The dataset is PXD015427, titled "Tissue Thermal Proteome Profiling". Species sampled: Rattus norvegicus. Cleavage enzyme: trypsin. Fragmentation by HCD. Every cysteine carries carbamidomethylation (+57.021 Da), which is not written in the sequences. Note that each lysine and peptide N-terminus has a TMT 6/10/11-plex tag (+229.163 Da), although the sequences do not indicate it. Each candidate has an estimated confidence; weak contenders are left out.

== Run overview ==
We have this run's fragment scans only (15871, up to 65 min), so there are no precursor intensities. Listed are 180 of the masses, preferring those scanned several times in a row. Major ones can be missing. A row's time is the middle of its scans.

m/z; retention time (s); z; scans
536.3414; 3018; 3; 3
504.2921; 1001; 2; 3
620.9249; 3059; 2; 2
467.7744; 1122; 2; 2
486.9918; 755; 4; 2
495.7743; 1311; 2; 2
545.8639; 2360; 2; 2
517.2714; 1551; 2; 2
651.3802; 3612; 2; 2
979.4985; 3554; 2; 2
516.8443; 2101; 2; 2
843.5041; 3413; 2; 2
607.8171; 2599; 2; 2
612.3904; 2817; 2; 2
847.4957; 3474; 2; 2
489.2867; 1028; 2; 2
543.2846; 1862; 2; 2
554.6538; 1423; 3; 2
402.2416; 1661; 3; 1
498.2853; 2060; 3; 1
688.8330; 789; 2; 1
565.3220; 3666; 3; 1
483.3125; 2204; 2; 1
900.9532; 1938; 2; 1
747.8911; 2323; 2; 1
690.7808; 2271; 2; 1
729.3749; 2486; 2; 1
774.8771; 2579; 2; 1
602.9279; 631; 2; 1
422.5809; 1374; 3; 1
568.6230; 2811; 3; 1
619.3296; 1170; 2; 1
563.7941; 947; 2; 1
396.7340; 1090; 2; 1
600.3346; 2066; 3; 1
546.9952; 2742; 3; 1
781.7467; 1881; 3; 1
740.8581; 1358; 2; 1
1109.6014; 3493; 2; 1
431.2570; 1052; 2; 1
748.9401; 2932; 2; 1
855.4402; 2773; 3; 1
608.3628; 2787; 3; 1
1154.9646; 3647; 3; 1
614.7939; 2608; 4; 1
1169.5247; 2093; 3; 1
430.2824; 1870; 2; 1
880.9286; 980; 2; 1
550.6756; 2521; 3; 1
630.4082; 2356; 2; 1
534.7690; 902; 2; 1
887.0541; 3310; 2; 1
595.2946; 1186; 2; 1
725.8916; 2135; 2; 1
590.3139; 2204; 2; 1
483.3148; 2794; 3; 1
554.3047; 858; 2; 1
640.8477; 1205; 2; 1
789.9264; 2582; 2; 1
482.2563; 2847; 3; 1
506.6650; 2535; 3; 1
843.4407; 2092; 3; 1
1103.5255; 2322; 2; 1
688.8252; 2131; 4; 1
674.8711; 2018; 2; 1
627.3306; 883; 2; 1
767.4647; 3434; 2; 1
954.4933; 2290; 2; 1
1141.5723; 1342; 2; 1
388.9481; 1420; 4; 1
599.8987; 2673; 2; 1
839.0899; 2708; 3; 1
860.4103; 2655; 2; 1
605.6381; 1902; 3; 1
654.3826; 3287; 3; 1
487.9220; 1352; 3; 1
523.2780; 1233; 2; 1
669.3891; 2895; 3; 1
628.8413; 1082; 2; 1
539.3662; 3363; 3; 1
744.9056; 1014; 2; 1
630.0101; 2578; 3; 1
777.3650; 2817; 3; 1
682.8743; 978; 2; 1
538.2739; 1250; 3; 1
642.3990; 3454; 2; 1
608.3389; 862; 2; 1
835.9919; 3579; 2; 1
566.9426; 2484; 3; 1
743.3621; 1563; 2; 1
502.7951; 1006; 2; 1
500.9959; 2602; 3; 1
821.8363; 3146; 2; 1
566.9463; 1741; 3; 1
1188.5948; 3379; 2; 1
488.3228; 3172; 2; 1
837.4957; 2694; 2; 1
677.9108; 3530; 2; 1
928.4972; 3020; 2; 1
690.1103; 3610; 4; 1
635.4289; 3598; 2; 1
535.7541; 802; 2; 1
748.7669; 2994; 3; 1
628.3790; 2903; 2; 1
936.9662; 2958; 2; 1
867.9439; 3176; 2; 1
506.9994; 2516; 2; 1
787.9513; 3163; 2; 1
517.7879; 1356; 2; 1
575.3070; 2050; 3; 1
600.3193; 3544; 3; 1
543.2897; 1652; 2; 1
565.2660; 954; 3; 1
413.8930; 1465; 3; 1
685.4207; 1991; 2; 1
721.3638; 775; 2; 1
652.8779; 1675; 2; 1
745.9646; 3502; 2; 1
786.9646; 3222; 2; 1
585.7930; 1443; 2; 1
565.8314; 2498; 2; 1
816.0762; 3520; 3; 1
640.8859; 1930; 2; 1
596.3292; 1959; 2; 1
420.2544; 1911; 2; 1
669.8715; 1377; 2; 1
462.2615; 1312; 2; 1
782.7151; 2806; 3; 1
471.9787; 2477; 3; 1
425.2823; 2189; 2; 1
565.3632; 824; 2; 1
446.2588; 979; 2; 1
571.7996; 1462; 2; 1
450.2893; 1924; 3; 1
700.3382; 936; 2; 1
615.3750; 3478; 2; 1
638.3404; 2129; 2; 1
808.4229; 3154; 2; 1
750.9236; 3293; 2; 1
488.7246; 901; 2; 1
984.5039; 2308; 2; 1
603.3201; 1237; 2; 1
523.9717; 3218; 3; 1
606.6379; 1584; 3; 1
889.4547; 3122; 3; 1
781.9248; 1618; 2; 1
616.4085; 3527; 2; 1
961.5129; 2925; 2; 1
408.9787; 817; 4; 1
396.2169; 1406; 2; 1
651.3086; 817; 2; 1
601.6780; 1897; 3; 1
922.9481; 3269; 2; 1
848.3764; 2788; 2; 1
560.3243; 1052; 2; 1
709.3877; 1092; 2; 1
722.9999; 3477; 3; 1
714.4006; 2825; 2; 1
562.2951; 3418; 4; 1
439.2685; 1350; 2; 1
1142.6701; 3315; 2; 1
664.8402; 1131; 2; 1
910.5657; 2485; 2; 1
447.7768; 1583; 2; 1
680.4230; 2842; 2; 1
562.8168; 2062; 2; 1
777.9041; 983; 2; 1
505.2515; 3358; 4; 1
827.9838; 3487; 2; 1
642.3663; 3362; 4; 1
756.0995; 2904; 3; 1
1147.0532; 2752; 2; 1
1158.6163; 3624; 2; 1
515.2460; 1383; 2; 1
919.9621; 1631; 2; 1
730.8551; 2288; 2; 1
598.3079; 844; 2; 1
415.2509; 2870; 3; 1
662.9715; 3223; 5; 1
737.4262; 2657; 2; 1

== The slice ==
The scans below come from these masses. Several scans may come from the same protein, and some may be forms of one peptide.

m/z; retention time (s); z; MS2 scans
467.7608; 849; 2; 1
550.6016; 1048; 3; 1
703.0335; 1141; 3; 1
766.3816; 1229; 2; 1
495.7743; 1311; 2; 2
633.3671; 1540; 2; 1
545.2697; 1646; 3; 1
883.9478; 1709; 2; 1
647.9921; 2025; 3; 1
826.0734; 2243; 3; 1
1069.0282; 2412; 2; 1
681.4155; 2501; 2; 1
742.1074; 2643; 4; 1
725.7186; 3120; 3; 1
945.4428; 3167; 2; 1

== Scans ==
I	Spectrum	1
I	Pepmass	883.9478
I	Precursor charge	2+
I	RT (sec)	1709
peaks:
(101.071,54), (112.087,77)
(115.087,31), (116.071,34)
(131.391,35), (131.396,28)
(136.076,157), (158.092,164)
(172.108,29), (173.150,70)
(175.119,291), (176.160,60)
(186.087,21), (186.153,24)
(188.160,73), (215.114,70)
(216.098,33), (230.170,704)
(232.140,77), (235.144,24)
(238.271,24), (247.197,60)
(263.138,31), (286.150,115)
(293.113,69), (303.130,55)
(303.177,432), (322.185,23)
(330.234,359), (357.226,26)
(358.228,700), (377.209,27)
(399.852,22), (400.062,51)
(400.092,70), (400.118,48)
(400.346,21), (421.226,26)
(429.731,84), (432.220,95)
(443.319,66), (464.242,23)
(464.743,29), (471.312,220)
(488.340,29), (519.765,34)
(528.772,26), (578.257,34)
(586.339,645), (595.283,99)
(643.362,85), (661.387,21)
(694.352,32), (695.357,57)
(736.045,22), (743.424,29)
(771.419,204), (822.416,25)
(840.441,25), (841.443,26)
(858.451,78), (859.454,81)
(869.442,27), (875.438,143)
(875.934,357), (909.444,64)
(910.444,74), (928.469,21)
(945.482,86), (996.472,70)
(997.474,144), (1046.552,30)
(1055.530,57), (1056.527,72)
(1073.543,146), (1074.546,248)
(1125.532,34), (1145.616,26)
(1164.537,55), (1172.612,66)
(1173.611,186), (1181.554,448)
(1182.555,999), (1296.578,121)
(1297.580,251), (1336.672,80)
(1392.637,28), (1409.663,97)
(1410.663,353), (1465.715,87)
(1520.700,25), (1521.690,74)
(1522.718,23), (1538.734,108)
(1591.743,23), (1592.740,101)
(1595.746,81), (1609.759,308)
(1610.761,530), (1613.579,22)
Best match: QLDGQSSQVYEAGR, probability 0.99
Labelled peaks: y1 175.119, y2 232.140, y3 303.177, y4 432.220, y5 595.283, y6 694.352, y7 822.416, y8 909.444, y9 996.472, y11 1181.554, y12 1296.578, y13 1409.663, b1 358.228, b2 471.312, b3 586.339, b4 643.362, b5 771.419, b6 858.451, b7 945.482, b8 1073.543, b9 1172.612, y1-17 158.092, y2-17 215.114, y3-17 286.150, y5-17 578.257, y11-17 1164.537, y13-17 1392.637, b6-18 840.441, b8-18 1055.530, a1 330.234, a2 443.319, a5 743.424, precursor-17^2 875.438, internal GQ 186.087, internal QS 216.098, internal VY-28 235.144, internal VY 263.138, internal YE 293.113, internal QSS 303.130, Q immonium 101.071, R-17 immonium 112.087, Y immonium 136.076, intact tag 230.170, b6-18 13C 841.443, b6 13C 859.454, y8 13C 910.444, b8-18 13C 1056.527

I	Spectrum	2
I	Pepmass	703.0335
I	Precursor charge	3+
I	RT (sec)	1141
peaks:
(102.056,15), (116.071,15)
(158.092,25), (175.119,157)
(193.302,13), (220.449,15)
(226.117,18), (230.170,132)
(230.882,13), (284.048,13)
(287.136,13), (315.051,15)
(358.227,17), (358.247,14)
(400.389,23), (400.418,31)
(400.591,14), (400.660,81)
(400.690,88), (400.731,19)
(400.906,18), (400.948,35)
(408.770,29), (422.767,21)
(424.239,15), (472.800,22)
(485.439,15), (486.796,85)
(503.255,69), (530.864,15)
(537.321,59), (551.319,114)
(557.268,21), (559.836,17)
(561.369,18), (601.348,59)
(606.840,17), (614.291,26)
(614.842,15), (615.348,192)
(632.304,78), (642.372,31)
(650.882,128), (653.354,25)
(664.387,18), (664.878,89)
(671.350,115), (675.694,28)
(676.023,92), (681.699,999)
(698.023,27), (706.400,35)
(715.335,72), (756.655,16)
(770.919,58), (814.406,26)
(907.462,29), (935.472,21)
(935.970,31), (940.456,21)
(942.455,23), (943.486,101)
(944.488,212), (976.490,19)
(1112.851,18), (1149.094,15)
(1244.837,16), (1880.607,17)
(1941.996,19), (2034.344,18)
Best match: QKEQEQVM[Oxidation]EAQER, probability 0.99
Labelled peaks: y1 175.119, y4 503.255, y5 632.304, b1 358.227, b2^2 358.247, b3^2 422.767, b4^2 486.796, b5^2 551.319, b6^2 615.348, b7^2 664.878, y1-17 158.092, y2-17 287.136, y5-18 614.291, y6-64 715.335, y7-64 814.406, b6-17^2 606.840, precursor-64^3 681.699, E immonium 102.056, intact tag 230.170

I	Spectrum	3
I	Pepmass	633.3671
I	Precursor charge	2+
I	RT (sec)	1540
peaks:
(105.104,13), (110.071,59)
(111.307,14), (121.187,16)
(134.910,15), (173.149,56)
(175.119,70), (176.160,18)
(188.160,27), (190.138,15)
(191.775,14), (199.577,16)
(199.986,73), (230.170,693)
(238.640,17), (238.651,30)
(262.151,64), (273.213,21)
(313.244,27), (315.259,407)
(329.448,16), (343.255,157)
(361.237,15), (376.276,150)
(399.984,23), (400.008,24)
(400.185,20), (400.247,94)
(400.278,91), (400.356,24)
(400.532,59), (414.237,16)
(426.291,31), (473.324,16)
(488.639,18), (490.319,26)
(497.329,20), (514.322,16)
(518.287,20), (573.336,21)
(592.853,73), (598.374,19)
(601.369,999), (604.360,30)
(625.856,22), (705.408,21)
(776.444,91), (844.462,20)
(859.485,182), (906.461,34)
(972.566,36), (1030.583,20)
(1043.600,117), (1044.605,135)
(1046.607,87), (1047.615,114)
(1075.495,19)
Best match: IM[Oxidation]ATNNK, probability 0.99
Labelled peaks: y1 376.276, y2 490.319, y3 604.360, y4 705.408, y5 776.444, b1 343.255, y6-64 859.485, y6-17 906.461, b2-64 426.291, b3-64 497.329, b4-64 598.374, a1 315.259, precursor-64^2 601.369, intact tag 230.170

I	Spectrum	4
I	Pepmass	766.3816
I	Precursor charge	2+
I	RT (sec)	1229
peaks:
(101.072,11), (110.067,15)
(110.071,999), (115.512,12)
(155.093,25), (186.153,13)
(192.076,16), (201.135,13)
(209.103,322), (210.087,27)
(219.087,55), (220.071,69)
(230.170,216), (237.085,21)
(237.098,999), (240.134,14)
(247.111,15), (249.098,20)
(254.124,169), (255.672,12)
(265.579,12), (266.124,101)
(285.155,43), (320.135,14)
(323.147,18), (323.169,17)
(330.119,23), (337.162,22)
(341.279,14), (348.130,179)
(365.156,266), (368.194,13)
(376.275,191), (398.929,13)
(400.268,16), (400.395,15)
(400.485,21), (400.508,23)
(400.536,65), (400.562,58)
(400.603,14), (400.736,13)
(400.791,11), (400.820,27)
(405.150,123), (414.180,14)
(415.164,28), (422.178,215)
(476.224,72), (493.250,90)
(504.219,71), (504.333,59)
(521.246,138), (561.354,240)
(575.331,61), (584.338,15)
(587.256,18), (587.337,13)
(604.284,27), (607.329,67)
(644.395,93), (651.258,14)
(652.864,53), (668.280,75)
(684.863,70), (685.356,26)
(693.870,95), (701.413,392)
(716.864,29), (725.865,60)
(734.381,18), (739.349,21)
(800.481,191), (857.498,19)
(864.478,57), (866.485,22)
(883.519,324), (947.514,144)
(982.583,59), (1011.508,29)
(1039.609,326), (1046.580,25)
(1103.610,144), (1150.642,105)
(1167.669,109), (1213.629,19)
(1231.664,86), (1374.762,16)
Best match: no reliable match

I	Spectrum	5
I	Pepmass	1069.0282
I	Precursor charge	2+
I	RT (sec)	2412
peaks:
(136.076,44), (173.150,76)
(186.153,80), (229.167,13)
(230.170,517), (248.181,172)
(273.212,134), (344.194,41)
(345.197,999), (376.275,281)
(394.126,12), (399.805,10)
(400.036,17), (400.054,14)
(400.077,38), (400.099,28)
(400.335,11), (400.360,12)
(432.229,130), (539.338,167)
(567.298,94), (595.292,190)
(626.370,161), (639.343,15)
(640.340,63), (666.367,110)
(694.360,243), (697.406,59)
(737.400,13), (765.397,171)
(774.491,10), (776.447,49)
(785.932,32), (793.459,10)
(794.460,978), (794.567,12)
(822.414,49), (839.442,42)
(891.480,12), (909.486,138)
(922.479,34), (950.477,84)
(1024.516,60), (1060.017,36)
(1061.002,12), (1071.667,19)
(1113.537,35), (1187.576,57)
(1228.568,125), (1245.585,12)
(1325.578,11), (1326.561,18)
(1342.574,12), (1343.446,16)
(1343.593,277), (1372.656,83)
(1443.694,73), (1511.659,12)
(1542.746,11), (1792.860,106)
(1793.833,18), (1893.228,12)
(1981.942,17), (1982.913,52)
Best match: N[Deamidated]SYVAGQYDDPASYK, probability 0.99
Labelled peaks: y1 376.275, y2 539.338, y3 626.370, y4 697.406, y5 794.460, y6 909.486, y7 1024.516, y8 1187.576, y10 1372.656, y11 1443.694, y14 1792.860, b1 345.197, b2 432.229, b3 595.292, b4 694.360, b5 765.397, b6 822.414, b7 950.477, b8 1113.537, b9 1228.568, b10 1343.593, y5-18 776.447, y6-18 891.480, b10-18 1325.578, b10-17 1326.561, a3 567.298, a4 666.367, a5 737.400, a7 922.479, precursor-18^2 1060.017, internal YDD 394.126, Y immonium 136.076, intact tag 230.170

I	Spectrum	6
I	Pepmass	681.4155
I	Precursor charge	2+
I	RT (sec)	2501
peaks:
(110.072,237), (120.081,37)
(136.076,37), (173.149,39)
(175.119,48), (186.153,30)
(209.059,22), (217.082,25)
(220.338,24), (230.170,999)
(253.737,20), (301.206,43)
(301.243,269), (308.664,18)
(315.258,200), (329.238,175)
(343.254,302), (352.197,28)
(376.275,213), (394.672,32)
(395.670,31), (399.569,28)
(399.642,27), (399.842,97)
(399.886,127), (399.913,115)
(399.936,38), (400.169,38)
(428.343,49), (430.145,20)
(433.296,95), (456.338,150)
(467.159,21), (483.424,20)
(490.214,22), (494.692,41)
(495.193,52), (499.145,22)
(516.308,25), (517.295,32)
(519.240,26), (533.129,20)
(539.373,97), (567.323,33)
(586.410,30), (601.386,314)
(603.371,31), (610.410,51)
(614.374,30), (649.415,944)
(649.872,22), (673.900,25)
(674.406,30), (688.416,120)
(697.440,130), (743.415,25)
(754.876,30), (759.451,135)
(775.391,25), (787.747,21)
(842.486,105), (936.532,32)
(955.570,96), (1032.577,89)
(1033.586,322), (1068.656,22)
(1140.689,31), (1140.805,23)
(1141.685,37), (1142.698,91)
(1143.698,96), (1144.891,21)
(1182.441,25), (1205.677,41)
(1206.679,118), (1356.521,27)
Best match: LLM[Oxidation]ASPAGK, probability 0.99
Labelled peaks: y1 376.275, y2 433.296, y4 601.386, y5 688.416, y6 759.451, b1 343.254, b2 456.338, b3 603.371, b4 674.406, y7-64 842.486, y8-64 955.570, b3-64 539.373, b4-64 610.410, b5-64 697.440, a1 315.258, a2 428.343, precursor-64^2 649.415, intact tag 230.170

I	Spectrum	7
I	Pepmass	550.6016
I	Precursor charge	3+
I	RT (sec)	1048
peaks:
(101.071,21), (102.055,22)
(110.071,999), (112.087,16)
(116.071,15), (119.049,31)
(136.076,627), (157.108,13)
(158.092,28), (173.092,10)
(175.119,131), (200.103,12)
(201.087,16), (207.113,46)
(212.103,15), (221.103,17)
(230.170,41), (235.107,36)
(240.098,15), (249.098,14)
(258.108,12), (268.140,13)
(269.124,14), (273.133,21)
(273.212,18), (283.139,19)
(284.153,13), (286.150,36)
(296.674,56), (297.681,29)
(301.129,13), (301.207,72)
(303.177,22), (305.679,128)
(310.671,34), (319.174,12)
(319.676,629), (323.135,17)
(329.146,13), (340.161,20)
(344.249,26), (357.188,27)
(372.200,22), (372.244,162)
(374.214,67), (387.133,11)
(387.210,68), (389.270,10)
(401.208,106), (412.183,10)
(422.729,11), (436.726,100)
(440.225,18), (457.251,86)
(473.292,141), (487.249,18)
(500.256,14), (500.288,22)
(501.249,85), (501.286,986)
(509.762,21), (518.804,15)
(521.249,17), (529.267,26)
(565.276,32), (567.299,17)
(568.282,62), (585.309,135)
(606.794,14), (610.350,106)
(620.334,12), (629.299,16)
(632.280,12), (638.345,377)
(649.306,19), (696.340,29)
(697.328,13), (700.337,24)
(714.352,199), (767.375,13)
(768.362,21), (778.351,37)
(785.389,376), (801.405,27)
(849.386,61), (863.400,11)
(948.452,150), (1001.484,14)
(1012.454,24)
Best match: AAEHYAEQM[Oxidation]AQR, probability 0.99
Labelled peaks: y1 175.119, y2 303.177, y3 374.214, y4 521.249, y5 649.306, y6 778.351, y7 849.386, y8 1012.454, b1 301.207, b2 372.244, b3 501.286, b4 638.345, b4^2 319.676, b5 801.405, b5^2 401.208, b6^2 436.726, b7 1001.484, b7^2 501.249, b8^2 565.276, y1-18 157.108, y1-17 158.092, y2-17 286.150, y3-17 357.188, y4-64 457.251, y5-64 585.309, y5-17 632.280, y6-64 714.352, y7-64 785.389, y8-64 948.452, b4-18 620.334, b4-18^2 310.671, a1 273.212, a2 344.249, a3 473.292, a4 610.350, precursor-64^3 529.267, internal AE-28 173.092, internal AQ 200.103, internal AE 201.087, internal YA-28 207.113, internal YA 235.107, internal EQ-18 240.098, internal EQ 258.108, internal HY-28 273.133, internal HY 301.129, internal AEQ 329.146, Q immonium 101.071, E immonium 102.055, H immonium 110.071, R-17 immonium 112.087, Y immonium 136.076, intact tag 230.170

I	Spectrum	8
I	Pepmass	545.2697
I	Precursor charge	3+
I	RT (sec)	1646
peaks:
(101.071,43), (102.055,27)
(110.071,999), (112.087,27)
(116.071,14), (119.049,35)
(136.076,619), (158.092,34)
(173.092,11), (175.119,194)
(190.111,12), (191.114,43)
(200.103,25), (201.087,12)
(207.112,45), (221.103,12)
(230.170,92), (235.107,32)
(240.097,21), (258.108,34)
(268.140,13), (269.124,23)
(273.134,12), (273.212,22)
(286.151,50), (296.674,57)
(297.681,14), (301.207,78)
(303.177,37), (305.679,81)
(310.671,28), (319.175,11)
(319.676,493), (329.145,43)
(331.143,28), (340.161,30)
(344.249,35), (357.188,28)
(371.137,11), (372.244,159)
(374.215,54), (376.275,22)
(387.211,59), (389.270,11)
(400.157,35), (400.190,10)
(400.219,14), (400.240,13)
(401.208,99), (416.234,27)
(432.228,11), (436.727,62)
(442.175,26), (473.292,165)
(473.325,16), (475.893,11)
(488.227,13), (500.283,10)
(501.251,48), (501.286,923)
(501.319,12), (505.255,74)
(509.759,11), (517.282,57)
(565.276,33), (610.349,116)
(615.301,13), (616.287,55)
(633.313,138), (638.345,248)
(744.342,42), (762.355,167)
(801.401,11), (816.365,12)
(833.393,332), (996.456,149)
Compared with scan 7, the neutral mass is about 16.00 Da lighter. Shared peaks include that scan's b5, b5^2, b6^2, b7^2, b8^2, y1, y2 and y3. Shifted by that mass: that scan's y4 to 505.255, y5 to 633.313, y6 to 762.355, y7 to 833.393, y8 to 996.456.
Best match: AAEHYAEQMAQR, probability 0.99
Labelled peaks: y1 175.119, y2 303.177, y3 374.215, y4 505.255, y5 633.313, y6 762.355, y7 833.393, y8 996.456, b1 301.207, b2 372.244, b3 501.286, b4 638.345, b4^2 319.676, b5 801.401, b5^2 401.208, b6^2 436.727, b7^2 501.251, b8^2 565.276, y1-17 158.092, y2-17 286.151, y3-17 357.188, y4-17 488.227, y5-17 616.287, y6-18 744.342, y7-17 816.365, b4-18^2 310.671, a1 273.212, a2 344.249, a3 473.292, a4 610.349, internal AE-28 173.092, internal AQ 200.103, internal AE 201.087, internal YA-28 207.112, internal YA 235.107, internal EQ-18 240.097, internal EQ 258.108, internal AEQ 329.145, internal QMA 331.143, Q immonium 101.071, E immonium 102.055, H immonium 110.071, R-17 immonium 112.087, Y immonium 136.076, intact tag 230.170

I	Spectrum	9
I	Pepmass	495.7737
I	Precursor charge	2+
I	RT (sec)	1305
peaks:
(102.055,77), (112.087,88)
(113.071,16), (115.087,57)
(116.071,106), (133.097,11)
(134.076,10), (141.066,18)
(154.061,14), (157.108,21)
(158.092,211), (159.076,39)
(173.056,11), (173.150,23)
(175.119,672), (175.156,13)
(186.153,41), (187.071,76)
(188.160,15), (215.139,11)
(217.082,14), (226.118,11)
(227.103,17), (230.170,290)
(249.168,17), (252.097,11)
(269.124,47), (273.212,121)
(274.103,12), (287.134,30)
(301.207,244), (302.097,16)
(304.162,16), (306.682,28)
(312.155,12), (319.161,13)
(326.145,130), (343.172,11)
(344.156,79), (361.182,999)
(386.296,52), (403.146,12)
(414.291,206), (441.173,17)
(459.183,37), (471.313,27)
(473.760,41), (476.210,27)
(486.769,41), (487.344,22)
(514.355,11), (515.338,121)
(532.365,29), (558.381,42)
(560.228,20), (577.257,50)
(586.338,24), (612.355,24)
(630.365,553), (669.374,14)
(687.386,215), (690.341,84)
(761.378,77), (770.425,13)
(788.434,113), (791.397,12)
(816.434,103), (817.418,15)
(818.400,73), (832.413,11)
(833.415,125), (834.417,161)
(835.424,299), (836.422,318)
Best match: ALTDGER, probability 0.99
Labelled peaks: y1 175.119, y2 304.162, y3 361.182, y4 476.210, y5 577.257, y6 690.341, b1 301.207, b2 414.291, b3 515.338, b4 630.365, b5 687.386, b6 816.434, y1-18 157.108, y1-17 158.092, y2-17 287.134, y3-18 343.172, y3-17 344.156, y4-17 459.183, y5-17 560.228, b4-18 612.355, b5-18 669.374, a1 273.212, a2 386.296, a3 487.344, a6 788.434, precursor-18^2 486.769, internal GE-28 159.076, internal DG 173.056, internal GE 187.071, internal LT 215.139, internal TD 217.082, internal TDG 274.103, internal DGE 302.097, internal TDGE 403.146, E immonium 102.055, R-17 immonium 112.087, intact tag 230.170

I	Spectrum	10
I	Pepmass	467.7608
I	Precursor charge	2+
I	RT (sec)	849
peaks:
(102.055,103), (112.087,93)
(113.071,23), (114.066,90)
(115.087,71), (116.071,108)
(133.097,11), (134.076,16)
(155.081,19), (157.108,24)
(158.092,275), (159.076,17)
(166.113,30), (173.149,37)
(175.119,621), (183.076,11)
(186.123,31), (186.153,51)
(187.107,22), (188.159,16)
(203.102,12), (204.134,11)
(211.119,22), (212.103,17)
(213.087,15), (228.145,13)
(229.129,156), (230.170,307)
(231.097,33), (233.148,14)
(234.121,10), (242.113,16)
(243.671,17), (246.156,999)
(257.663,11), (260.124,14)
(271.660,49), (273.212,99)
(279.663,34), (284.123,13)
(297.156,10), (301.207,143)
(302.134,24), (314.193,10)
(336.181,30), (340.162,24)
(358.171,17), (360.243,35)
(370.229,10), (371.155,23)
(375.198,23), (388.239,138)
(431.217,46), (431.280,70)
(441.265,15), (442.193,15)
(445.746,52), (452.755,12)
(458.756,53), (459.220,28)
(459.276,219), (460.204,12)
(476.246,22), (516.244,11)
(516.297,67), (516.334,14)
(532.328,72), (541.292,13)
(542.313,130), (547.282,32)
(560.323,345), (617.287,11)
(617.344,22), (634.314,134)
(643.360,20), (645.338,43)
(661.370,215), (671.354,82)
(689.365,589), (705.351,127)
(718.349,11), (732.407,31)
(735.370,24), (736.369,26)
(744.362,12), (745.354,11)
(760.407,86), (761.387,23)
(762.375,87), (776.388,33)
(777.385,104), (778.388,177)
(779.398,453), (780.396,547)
Best match: ASATEAR, probability 0.99
Labelled peaks: y1 175.119, y2 246.156, y3 375.198, y4 476.246, y5 547.282, y6 634.314, b1 301.207, b2 388.239, b3 459.276, b4 560.323, b5 689.365, b6 760.407, y1-18 157.108, y1-17 158.092, y2-18 228.145, y2-17 229.129, y3-17 358.171, y4-17 459.220, y6-17 617.287, b2-18 370.229, b3-18 441.265, b4-18 542.313, b5-18 671.354, a1 273.212, a2 360.243, a3 431.280, a4 532.328, a5 661.370, a6 732.407, precursor-18^2 458.756, internal SA 159.076, internal TE-28 203.102, internal TE-18 213.087, internal TE 231.097, internal SAT-18 242.113, internal SAT 260.124, internal ATE-18 284.123, internal ATE 302.134, E immonium 102.055, R-17 immonium 112.087, intact tag 230.170

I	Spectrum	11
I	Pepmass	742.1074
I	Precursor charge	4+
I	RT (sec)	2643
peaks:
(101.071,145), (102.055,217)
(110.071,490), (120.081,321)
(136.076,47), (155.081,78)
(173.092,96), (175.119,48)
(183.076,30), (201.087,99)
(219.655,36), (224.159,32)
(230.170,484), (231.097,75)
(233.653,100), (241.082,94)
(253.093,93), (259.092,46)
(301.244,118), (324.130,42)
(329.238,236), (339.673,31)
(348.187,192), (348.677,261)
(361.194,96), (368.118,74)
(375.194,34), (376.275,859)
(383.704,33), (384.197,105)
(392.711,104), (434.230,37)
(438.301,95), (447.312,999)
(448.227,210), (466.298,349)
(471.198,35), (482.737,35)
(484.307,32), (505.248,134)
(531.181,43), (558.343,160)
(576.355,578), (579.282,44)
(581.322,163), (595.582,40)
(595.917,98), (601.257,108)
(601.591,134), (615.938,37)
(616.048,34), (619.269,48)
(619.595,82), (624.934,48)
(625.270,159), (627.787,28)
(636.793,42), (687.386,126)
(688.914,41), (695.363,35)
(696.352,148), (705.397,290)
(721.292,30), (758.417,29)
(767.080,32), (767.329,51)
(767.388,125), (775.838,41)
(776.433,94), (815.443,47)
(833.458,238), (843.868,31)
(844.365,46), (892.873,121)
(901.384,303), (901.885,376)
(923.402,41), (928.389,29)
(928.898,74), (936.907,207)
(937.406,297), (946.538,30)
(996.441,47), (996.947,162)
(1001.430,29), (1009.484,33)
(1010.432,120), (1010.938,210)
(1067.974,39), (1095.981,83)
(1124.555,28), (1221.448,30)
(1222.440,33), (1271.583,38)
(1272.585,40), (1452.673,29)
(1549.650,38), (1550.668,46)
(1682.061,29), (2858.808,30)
Best match: VHN[Deamidated]DAQNFDYDHDAFLGAEEAK, probability 0.99
Labelled peaks: y1 376.275, y2 447.312, y2^2 224.159, y3 576.355, y4 705.397, y5 776.433, y6 833.458, y7 946.538, b1 329.238, b2 466.298, b2^2 233.653, b3 581.322, b4 696.352, b4^2 348.677, b5 767.388, b5^2 384.197, b6^2 448.227, b7 1009.484, b7^2 505.248, b9 1271.583, b12^2 843.868, b13^2 901.384, b13^3 601.257, b14^2 936.907, b14^3 624.934, b15^2 1010.432, y3-18 558.343, y4-18 687.386, y5-18 758.417, y6-18 815.443, b4-18^2 339.673, b5-18^2 375.194, b9-17^2 627.787, b13-17^2 892.873, b14-17^2 928.389, b15-18^2 1001.430, a1 301.244, a2 438.301, internal AE-28 173.092, internal AE-18 183.076, internal AE 201.087, internal EE-28 231.097, internal EE-18 241.082, internal HN[Deamidated] 253.093, internal EE 259.092, internal HDA 324.130, internal HN[Deamidated]D 368.118, internal HDAF 471.198, internal DYDH 531.181, Q immonium 101.071, E immonium 102.055, H immonium 110.071, F immonium 120.081, Y immonium 136.076, intact tag 230.170, b13^3 13C 601.591, b12^2 13C 844.365, b13^2 13C 901.885, b14^2 13C 937.406, b15^2 13C 1010.938, b9 13C 1272.585

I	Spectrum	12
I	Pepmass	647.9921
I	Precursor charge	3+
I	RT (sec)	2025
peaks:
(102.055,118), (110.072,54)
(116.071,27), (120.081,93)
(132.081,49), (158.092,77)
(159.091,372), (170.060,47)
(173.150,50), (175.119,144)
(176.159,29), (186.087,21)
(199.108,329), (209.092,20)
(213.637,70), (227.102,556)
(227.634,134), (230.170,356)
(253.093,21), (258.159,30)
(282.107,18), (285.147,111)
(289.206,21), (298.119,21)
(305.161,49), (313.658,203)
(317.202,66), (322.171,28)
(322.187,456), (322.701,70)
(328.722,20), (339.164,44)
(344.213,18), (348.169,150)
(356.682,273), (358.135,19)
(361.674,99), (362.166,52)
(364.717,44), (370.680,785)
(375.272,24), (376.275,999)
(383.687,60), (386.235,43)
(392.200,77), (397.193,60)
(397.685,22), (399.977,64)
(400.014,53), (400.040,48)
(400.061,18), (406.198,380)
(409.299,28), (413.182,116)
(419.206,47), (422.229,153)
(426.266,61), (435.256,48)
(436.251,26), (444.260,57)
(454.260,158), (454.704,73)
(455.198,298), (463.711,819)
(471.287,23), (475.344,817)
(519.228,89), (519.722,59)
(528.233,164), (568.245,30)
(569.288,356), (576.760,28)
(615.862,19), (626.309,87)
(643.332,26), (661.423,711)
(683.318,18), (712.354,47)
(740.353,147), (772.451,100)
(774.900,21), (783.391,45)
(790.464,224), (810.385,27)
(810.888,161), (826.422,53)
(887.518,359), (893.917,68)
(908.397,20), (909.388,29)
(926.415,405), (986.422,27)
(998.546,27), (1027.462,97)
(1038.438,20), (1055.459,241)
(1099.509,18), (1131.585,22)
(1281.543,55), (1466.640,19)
Best match: SHDGNADEPEWVK, probability 0.99
Labelled peaks: y1 376.275, y2 475.344, y3 661.423, y4 790.464, y5 887.518, y5^2 444.260, y7 1131.585, b1 317.202, b2 454.260, b2^2 227.634, b3 569.288, b3^2 285.147, b4 626.309, b4^2 313.658, b5 740.353, b5^2 370.680, b6^2 406.198, b7 926.415, b7^2 463.711, b8 1055.459, b8^2 528.233, b9^2 576.760, b10 1281.543, y3-17^2 322.701, y4-18 772.451, y5-18^2 435.256, y6-18 998.546, b2-18 436.251, b5-18^2 361.674, b5-17^2 362.166, b6-18^2 397.193, b6-17^2 397.685, b7-18 908.397, b7-17 909.388, b7-18^2 454.704, b7-17^2 455.198, b8-17 1038.438, b8-18^2 519.228, b8-17^2 519.722, b9-17^2 568.245, a1 289.206, a2 426.266, a5 712.354, a8 1027.462, internal NA-28 158.092, internal NA 186.087, internal EP-28 199.108, internal EP-18 209.092, internal EP 227.102, internal HD 253.093, internal DGNA 358.135, internal PEW 413.182, E immonium 102.055, H immonium 110.072, W immonium 159.091, intact tag 230.170

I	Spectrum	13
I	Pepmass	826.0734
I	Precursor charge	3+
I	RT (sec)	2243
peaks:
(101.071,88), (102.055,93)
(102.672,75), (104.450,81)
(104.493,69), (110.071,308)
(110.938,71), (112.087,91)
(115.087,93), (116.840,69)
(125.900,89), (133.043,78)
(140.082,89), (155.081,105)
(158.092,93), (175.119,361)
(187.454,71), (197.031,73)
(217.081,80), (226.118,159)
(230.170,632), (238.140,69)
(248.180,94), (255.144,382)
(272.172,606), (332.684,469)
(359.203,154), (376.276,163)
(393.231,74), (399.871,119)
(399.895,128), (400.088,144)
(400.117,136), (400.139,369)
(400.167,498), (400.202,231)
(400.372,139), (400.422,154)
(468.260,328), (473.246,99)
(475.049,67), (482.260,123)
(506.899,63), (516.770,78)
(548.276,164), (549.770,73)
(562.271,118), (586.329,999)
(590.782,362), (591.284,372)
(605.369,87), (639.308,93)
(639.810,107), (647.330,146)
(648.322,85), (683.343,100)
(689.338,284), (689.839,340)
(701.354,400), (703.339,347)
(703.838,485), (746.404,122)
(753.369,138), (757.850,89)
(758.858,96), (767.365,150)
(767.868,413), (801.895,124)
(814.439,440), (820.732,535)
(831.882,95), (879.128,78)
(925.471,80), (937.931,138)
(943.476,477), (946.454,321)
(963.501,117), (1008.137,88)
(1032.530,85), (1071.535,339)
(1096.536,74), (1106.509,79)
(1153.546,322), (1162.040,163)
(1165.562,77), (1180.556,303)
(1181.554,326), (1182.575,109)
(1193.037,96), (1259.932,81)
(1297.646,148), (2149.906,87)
Best match: YRDVAECGPQQELDLNSPR, probability 0.99
Labelled peaks: y1 175.119, y2 272.172, y3 359.203, y4 473.246, y5 586.329, y6 701.354, y7 814.439, y8 943.476, y9 1071.535, b1 393.231, b3^2 332.684, b6 963.501, b6^2 482.260, b7^2 562.271, b8 1180.556, b8^2 590.782, b9^2 639.308, b10^2 703.339, b11^2 767.365, b12^2 831.882, y1-17 158.092, y2-17 255.144, y6-18 683.343, y8-18 925.471, y10-17 1182.575, b3-17 647.330, b4-17 746.404, b7-17 1106.509, b11-17^2 758.858, internal GP 155.081, internal PQ 226.118, Q immonium 101.071, E immonium 102.055, R-17 immonium 112.087, C(cam) immonium 133.043, intact tag 230.170, b8^2 13C 591.284, b9^2 13C 639.810, b10^2 13C 703.838, b8 13C 1181.554

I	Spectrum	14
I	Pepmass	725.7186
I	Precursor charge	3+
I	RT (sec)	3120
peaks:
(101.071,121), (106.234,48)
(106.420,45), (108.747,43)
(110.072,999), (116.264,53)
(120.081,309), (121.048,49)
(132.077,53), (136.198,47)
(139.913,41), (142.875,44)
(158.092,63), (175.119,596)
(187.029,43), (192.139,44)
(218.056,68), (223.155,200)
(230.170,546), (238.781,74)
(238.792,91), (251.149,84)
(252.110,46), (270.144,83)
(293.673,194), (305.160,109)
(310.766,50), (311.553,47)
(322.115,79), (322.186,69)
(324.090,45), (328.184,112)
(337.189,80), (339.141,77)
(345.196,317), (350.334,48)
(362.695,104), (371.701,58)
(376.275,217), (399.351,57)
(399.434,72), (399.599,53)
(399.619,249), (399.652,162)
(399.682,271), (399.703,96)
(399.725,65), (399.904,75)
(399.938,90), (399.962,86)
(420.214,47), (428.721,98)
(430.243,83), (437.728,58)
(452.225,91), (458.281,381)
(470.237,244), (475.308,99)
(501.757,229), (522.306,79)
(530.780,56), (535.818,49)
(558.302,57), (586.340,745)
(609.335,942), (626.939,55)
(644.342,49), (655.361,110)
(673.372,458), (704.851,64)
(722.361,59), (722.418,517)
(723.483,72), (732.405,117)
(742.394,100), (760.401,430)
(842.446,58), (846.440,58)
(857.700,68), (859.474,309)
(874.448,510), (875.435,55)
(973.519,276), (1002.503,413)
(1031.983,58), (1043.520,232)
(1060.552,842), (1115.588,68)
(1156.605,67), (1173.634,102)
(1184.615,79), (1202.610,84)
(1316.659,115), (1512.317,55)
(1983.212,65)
Best match: DLQSSNQLSNHISSLFR, probability 0.99
Labelled peaks: y1 175.119, y2 322.186, y4 522.306, y5 609.335, y6 722.418, y7 859.474, y7^2 430.243, y8 973.519, y9 1060.552, y9^2 530.780, y10 1173.634, b1 345.196, b2 458.281, b3 586.340, b4 673.372, b5 760.401, b6 874.448, b7 1002.503, b8 1115.588, b9 1202.610, b10 1316.659, y1-17 158.092, y2-17 305.160, y7-17 842.446, y9-17 1043.520, y10-17 1156.605, b4-18 655.361, b5-18 742.394, b9-18 1184.615, a5 732.405, internal HI-28 223.155, internal HI 251.149, internal NH 252.110, internal SNH 339.141, internal LSNH 452.225, Q immonium 101.071, H immonium 110.072, F immonium 120.081, intact tag 230.170

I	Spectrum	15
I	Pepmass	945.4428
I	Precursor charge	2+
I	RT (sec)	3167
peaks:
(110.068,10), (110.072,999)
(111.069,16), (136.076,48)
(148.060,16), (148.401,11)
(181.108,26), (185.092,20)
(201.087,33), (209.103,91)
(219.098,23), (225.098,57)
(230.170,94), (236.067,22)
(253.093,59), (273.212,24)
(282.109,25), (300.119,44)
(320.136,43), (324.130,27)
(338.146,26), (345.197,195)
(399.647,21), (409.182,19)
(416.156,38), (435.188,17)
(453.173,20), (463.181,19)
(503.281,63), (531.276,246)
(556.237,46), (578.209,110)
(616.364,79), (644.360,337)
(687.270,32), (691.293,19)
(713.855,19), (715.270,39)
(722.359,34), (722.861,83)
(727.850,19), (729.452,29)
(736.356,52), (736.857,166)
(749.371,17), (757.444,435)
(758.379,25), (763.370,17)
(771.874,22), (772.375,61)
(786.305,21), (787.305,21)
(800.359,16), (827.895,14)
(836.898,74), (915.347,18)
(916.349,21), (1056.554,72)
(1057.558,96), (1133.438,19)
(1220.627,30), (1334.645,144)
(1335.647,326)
Best match: DWILPSDYDHAEAE, probability 0.99
Labelled peaks: y1 148.060, y2 219.098, y5 556.237, y10 1133.438, b1 345.197, b2 531.276, b3 644.360, b4 757.444, b7 1056.554, b9 1334.645, b10^2 736.356, b11^2 771.874, y2-18 201.087, a2 503.281, a3 616.364, a4 729.452, internal HA-28 181.108, internal PS 185.092, internal HA 209.103, internal DH-28 225.098, internal DH 253.093, internal PSD-18 282.109, internal PSD 300.119, internal HAE-18 320.136, internal DHA 324.130, internal HAE 338.146, internal HAEA 409.182, internal YDH 416.156, internal DHAE 453.173, internal PSDY 463.181, internal PSDYD 578.209, internal PSDYDH 715.270, H immonium 110.072, Y immonium 136.076, intact tag 230.170

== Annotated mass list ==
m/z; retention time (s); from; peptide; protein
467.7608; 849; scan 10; ASATEAR; Hip1r
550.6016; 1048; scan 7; AAEHYAEQM[Oxidation]AQR; Gbp4
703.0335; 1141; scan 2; QKEQEQVM[Oxidation]EAQER; Gbp4
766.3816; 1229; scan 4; unknown; -
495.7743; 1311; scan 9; ALTDGER; Gbp4
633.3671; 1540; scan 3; IM[Oxidation]ATNNK; Txnrd1
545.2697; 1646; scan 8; AAEHYAEQMAQR; Gbp4
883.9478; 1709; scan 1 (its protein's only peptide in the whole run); QLDGQSSQVYEAGR; Zc3h14 (rests on one peptide)
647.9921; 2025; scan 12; SHDGNADEPEWVK; Calu
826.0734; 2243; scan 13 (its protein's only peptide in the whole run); YRDVAECGPQQELDLNSPR; Mcmbp (rests on one peptide)
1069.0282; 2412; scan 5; N[Deamidated]SYVAGQYDDPASYK; G6pdx
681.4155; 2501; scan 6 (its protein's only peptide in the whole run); LLM[Oxidation]ASPAGK; Ipo4 (rests on one peptide)
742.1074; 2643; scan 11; VHN[Deamidated]DAQNFDYDHDAFLGAEEAK; Calu
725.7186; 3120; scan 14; DLQSSNQLSNHISSLFR; G6pdx
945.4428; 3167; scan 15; DWILPSDYDHAEAE; Calu

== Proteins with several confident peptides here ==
- Scans 2, 7, 8 and 9: 3 peptides of RCG28728, isoform CRA_a (Gbp4, A6HW65). These scans cover residues 388-399, 538-544 and 567-579 of its 684 residues.
- Scans 5 and 14: 2 peptides of Glucose-6-phosphate 1-dehydrogenase (G6pdx, P05370). These scans cover residues 105-119 and 176-192 of its 515 residues.
- Scans 11, 12 and 15: 3 peptides of Calumenin (Calu, G3V6S3). These scans cover residues 38-59, 219-231 and 256-269 of its 315 residues.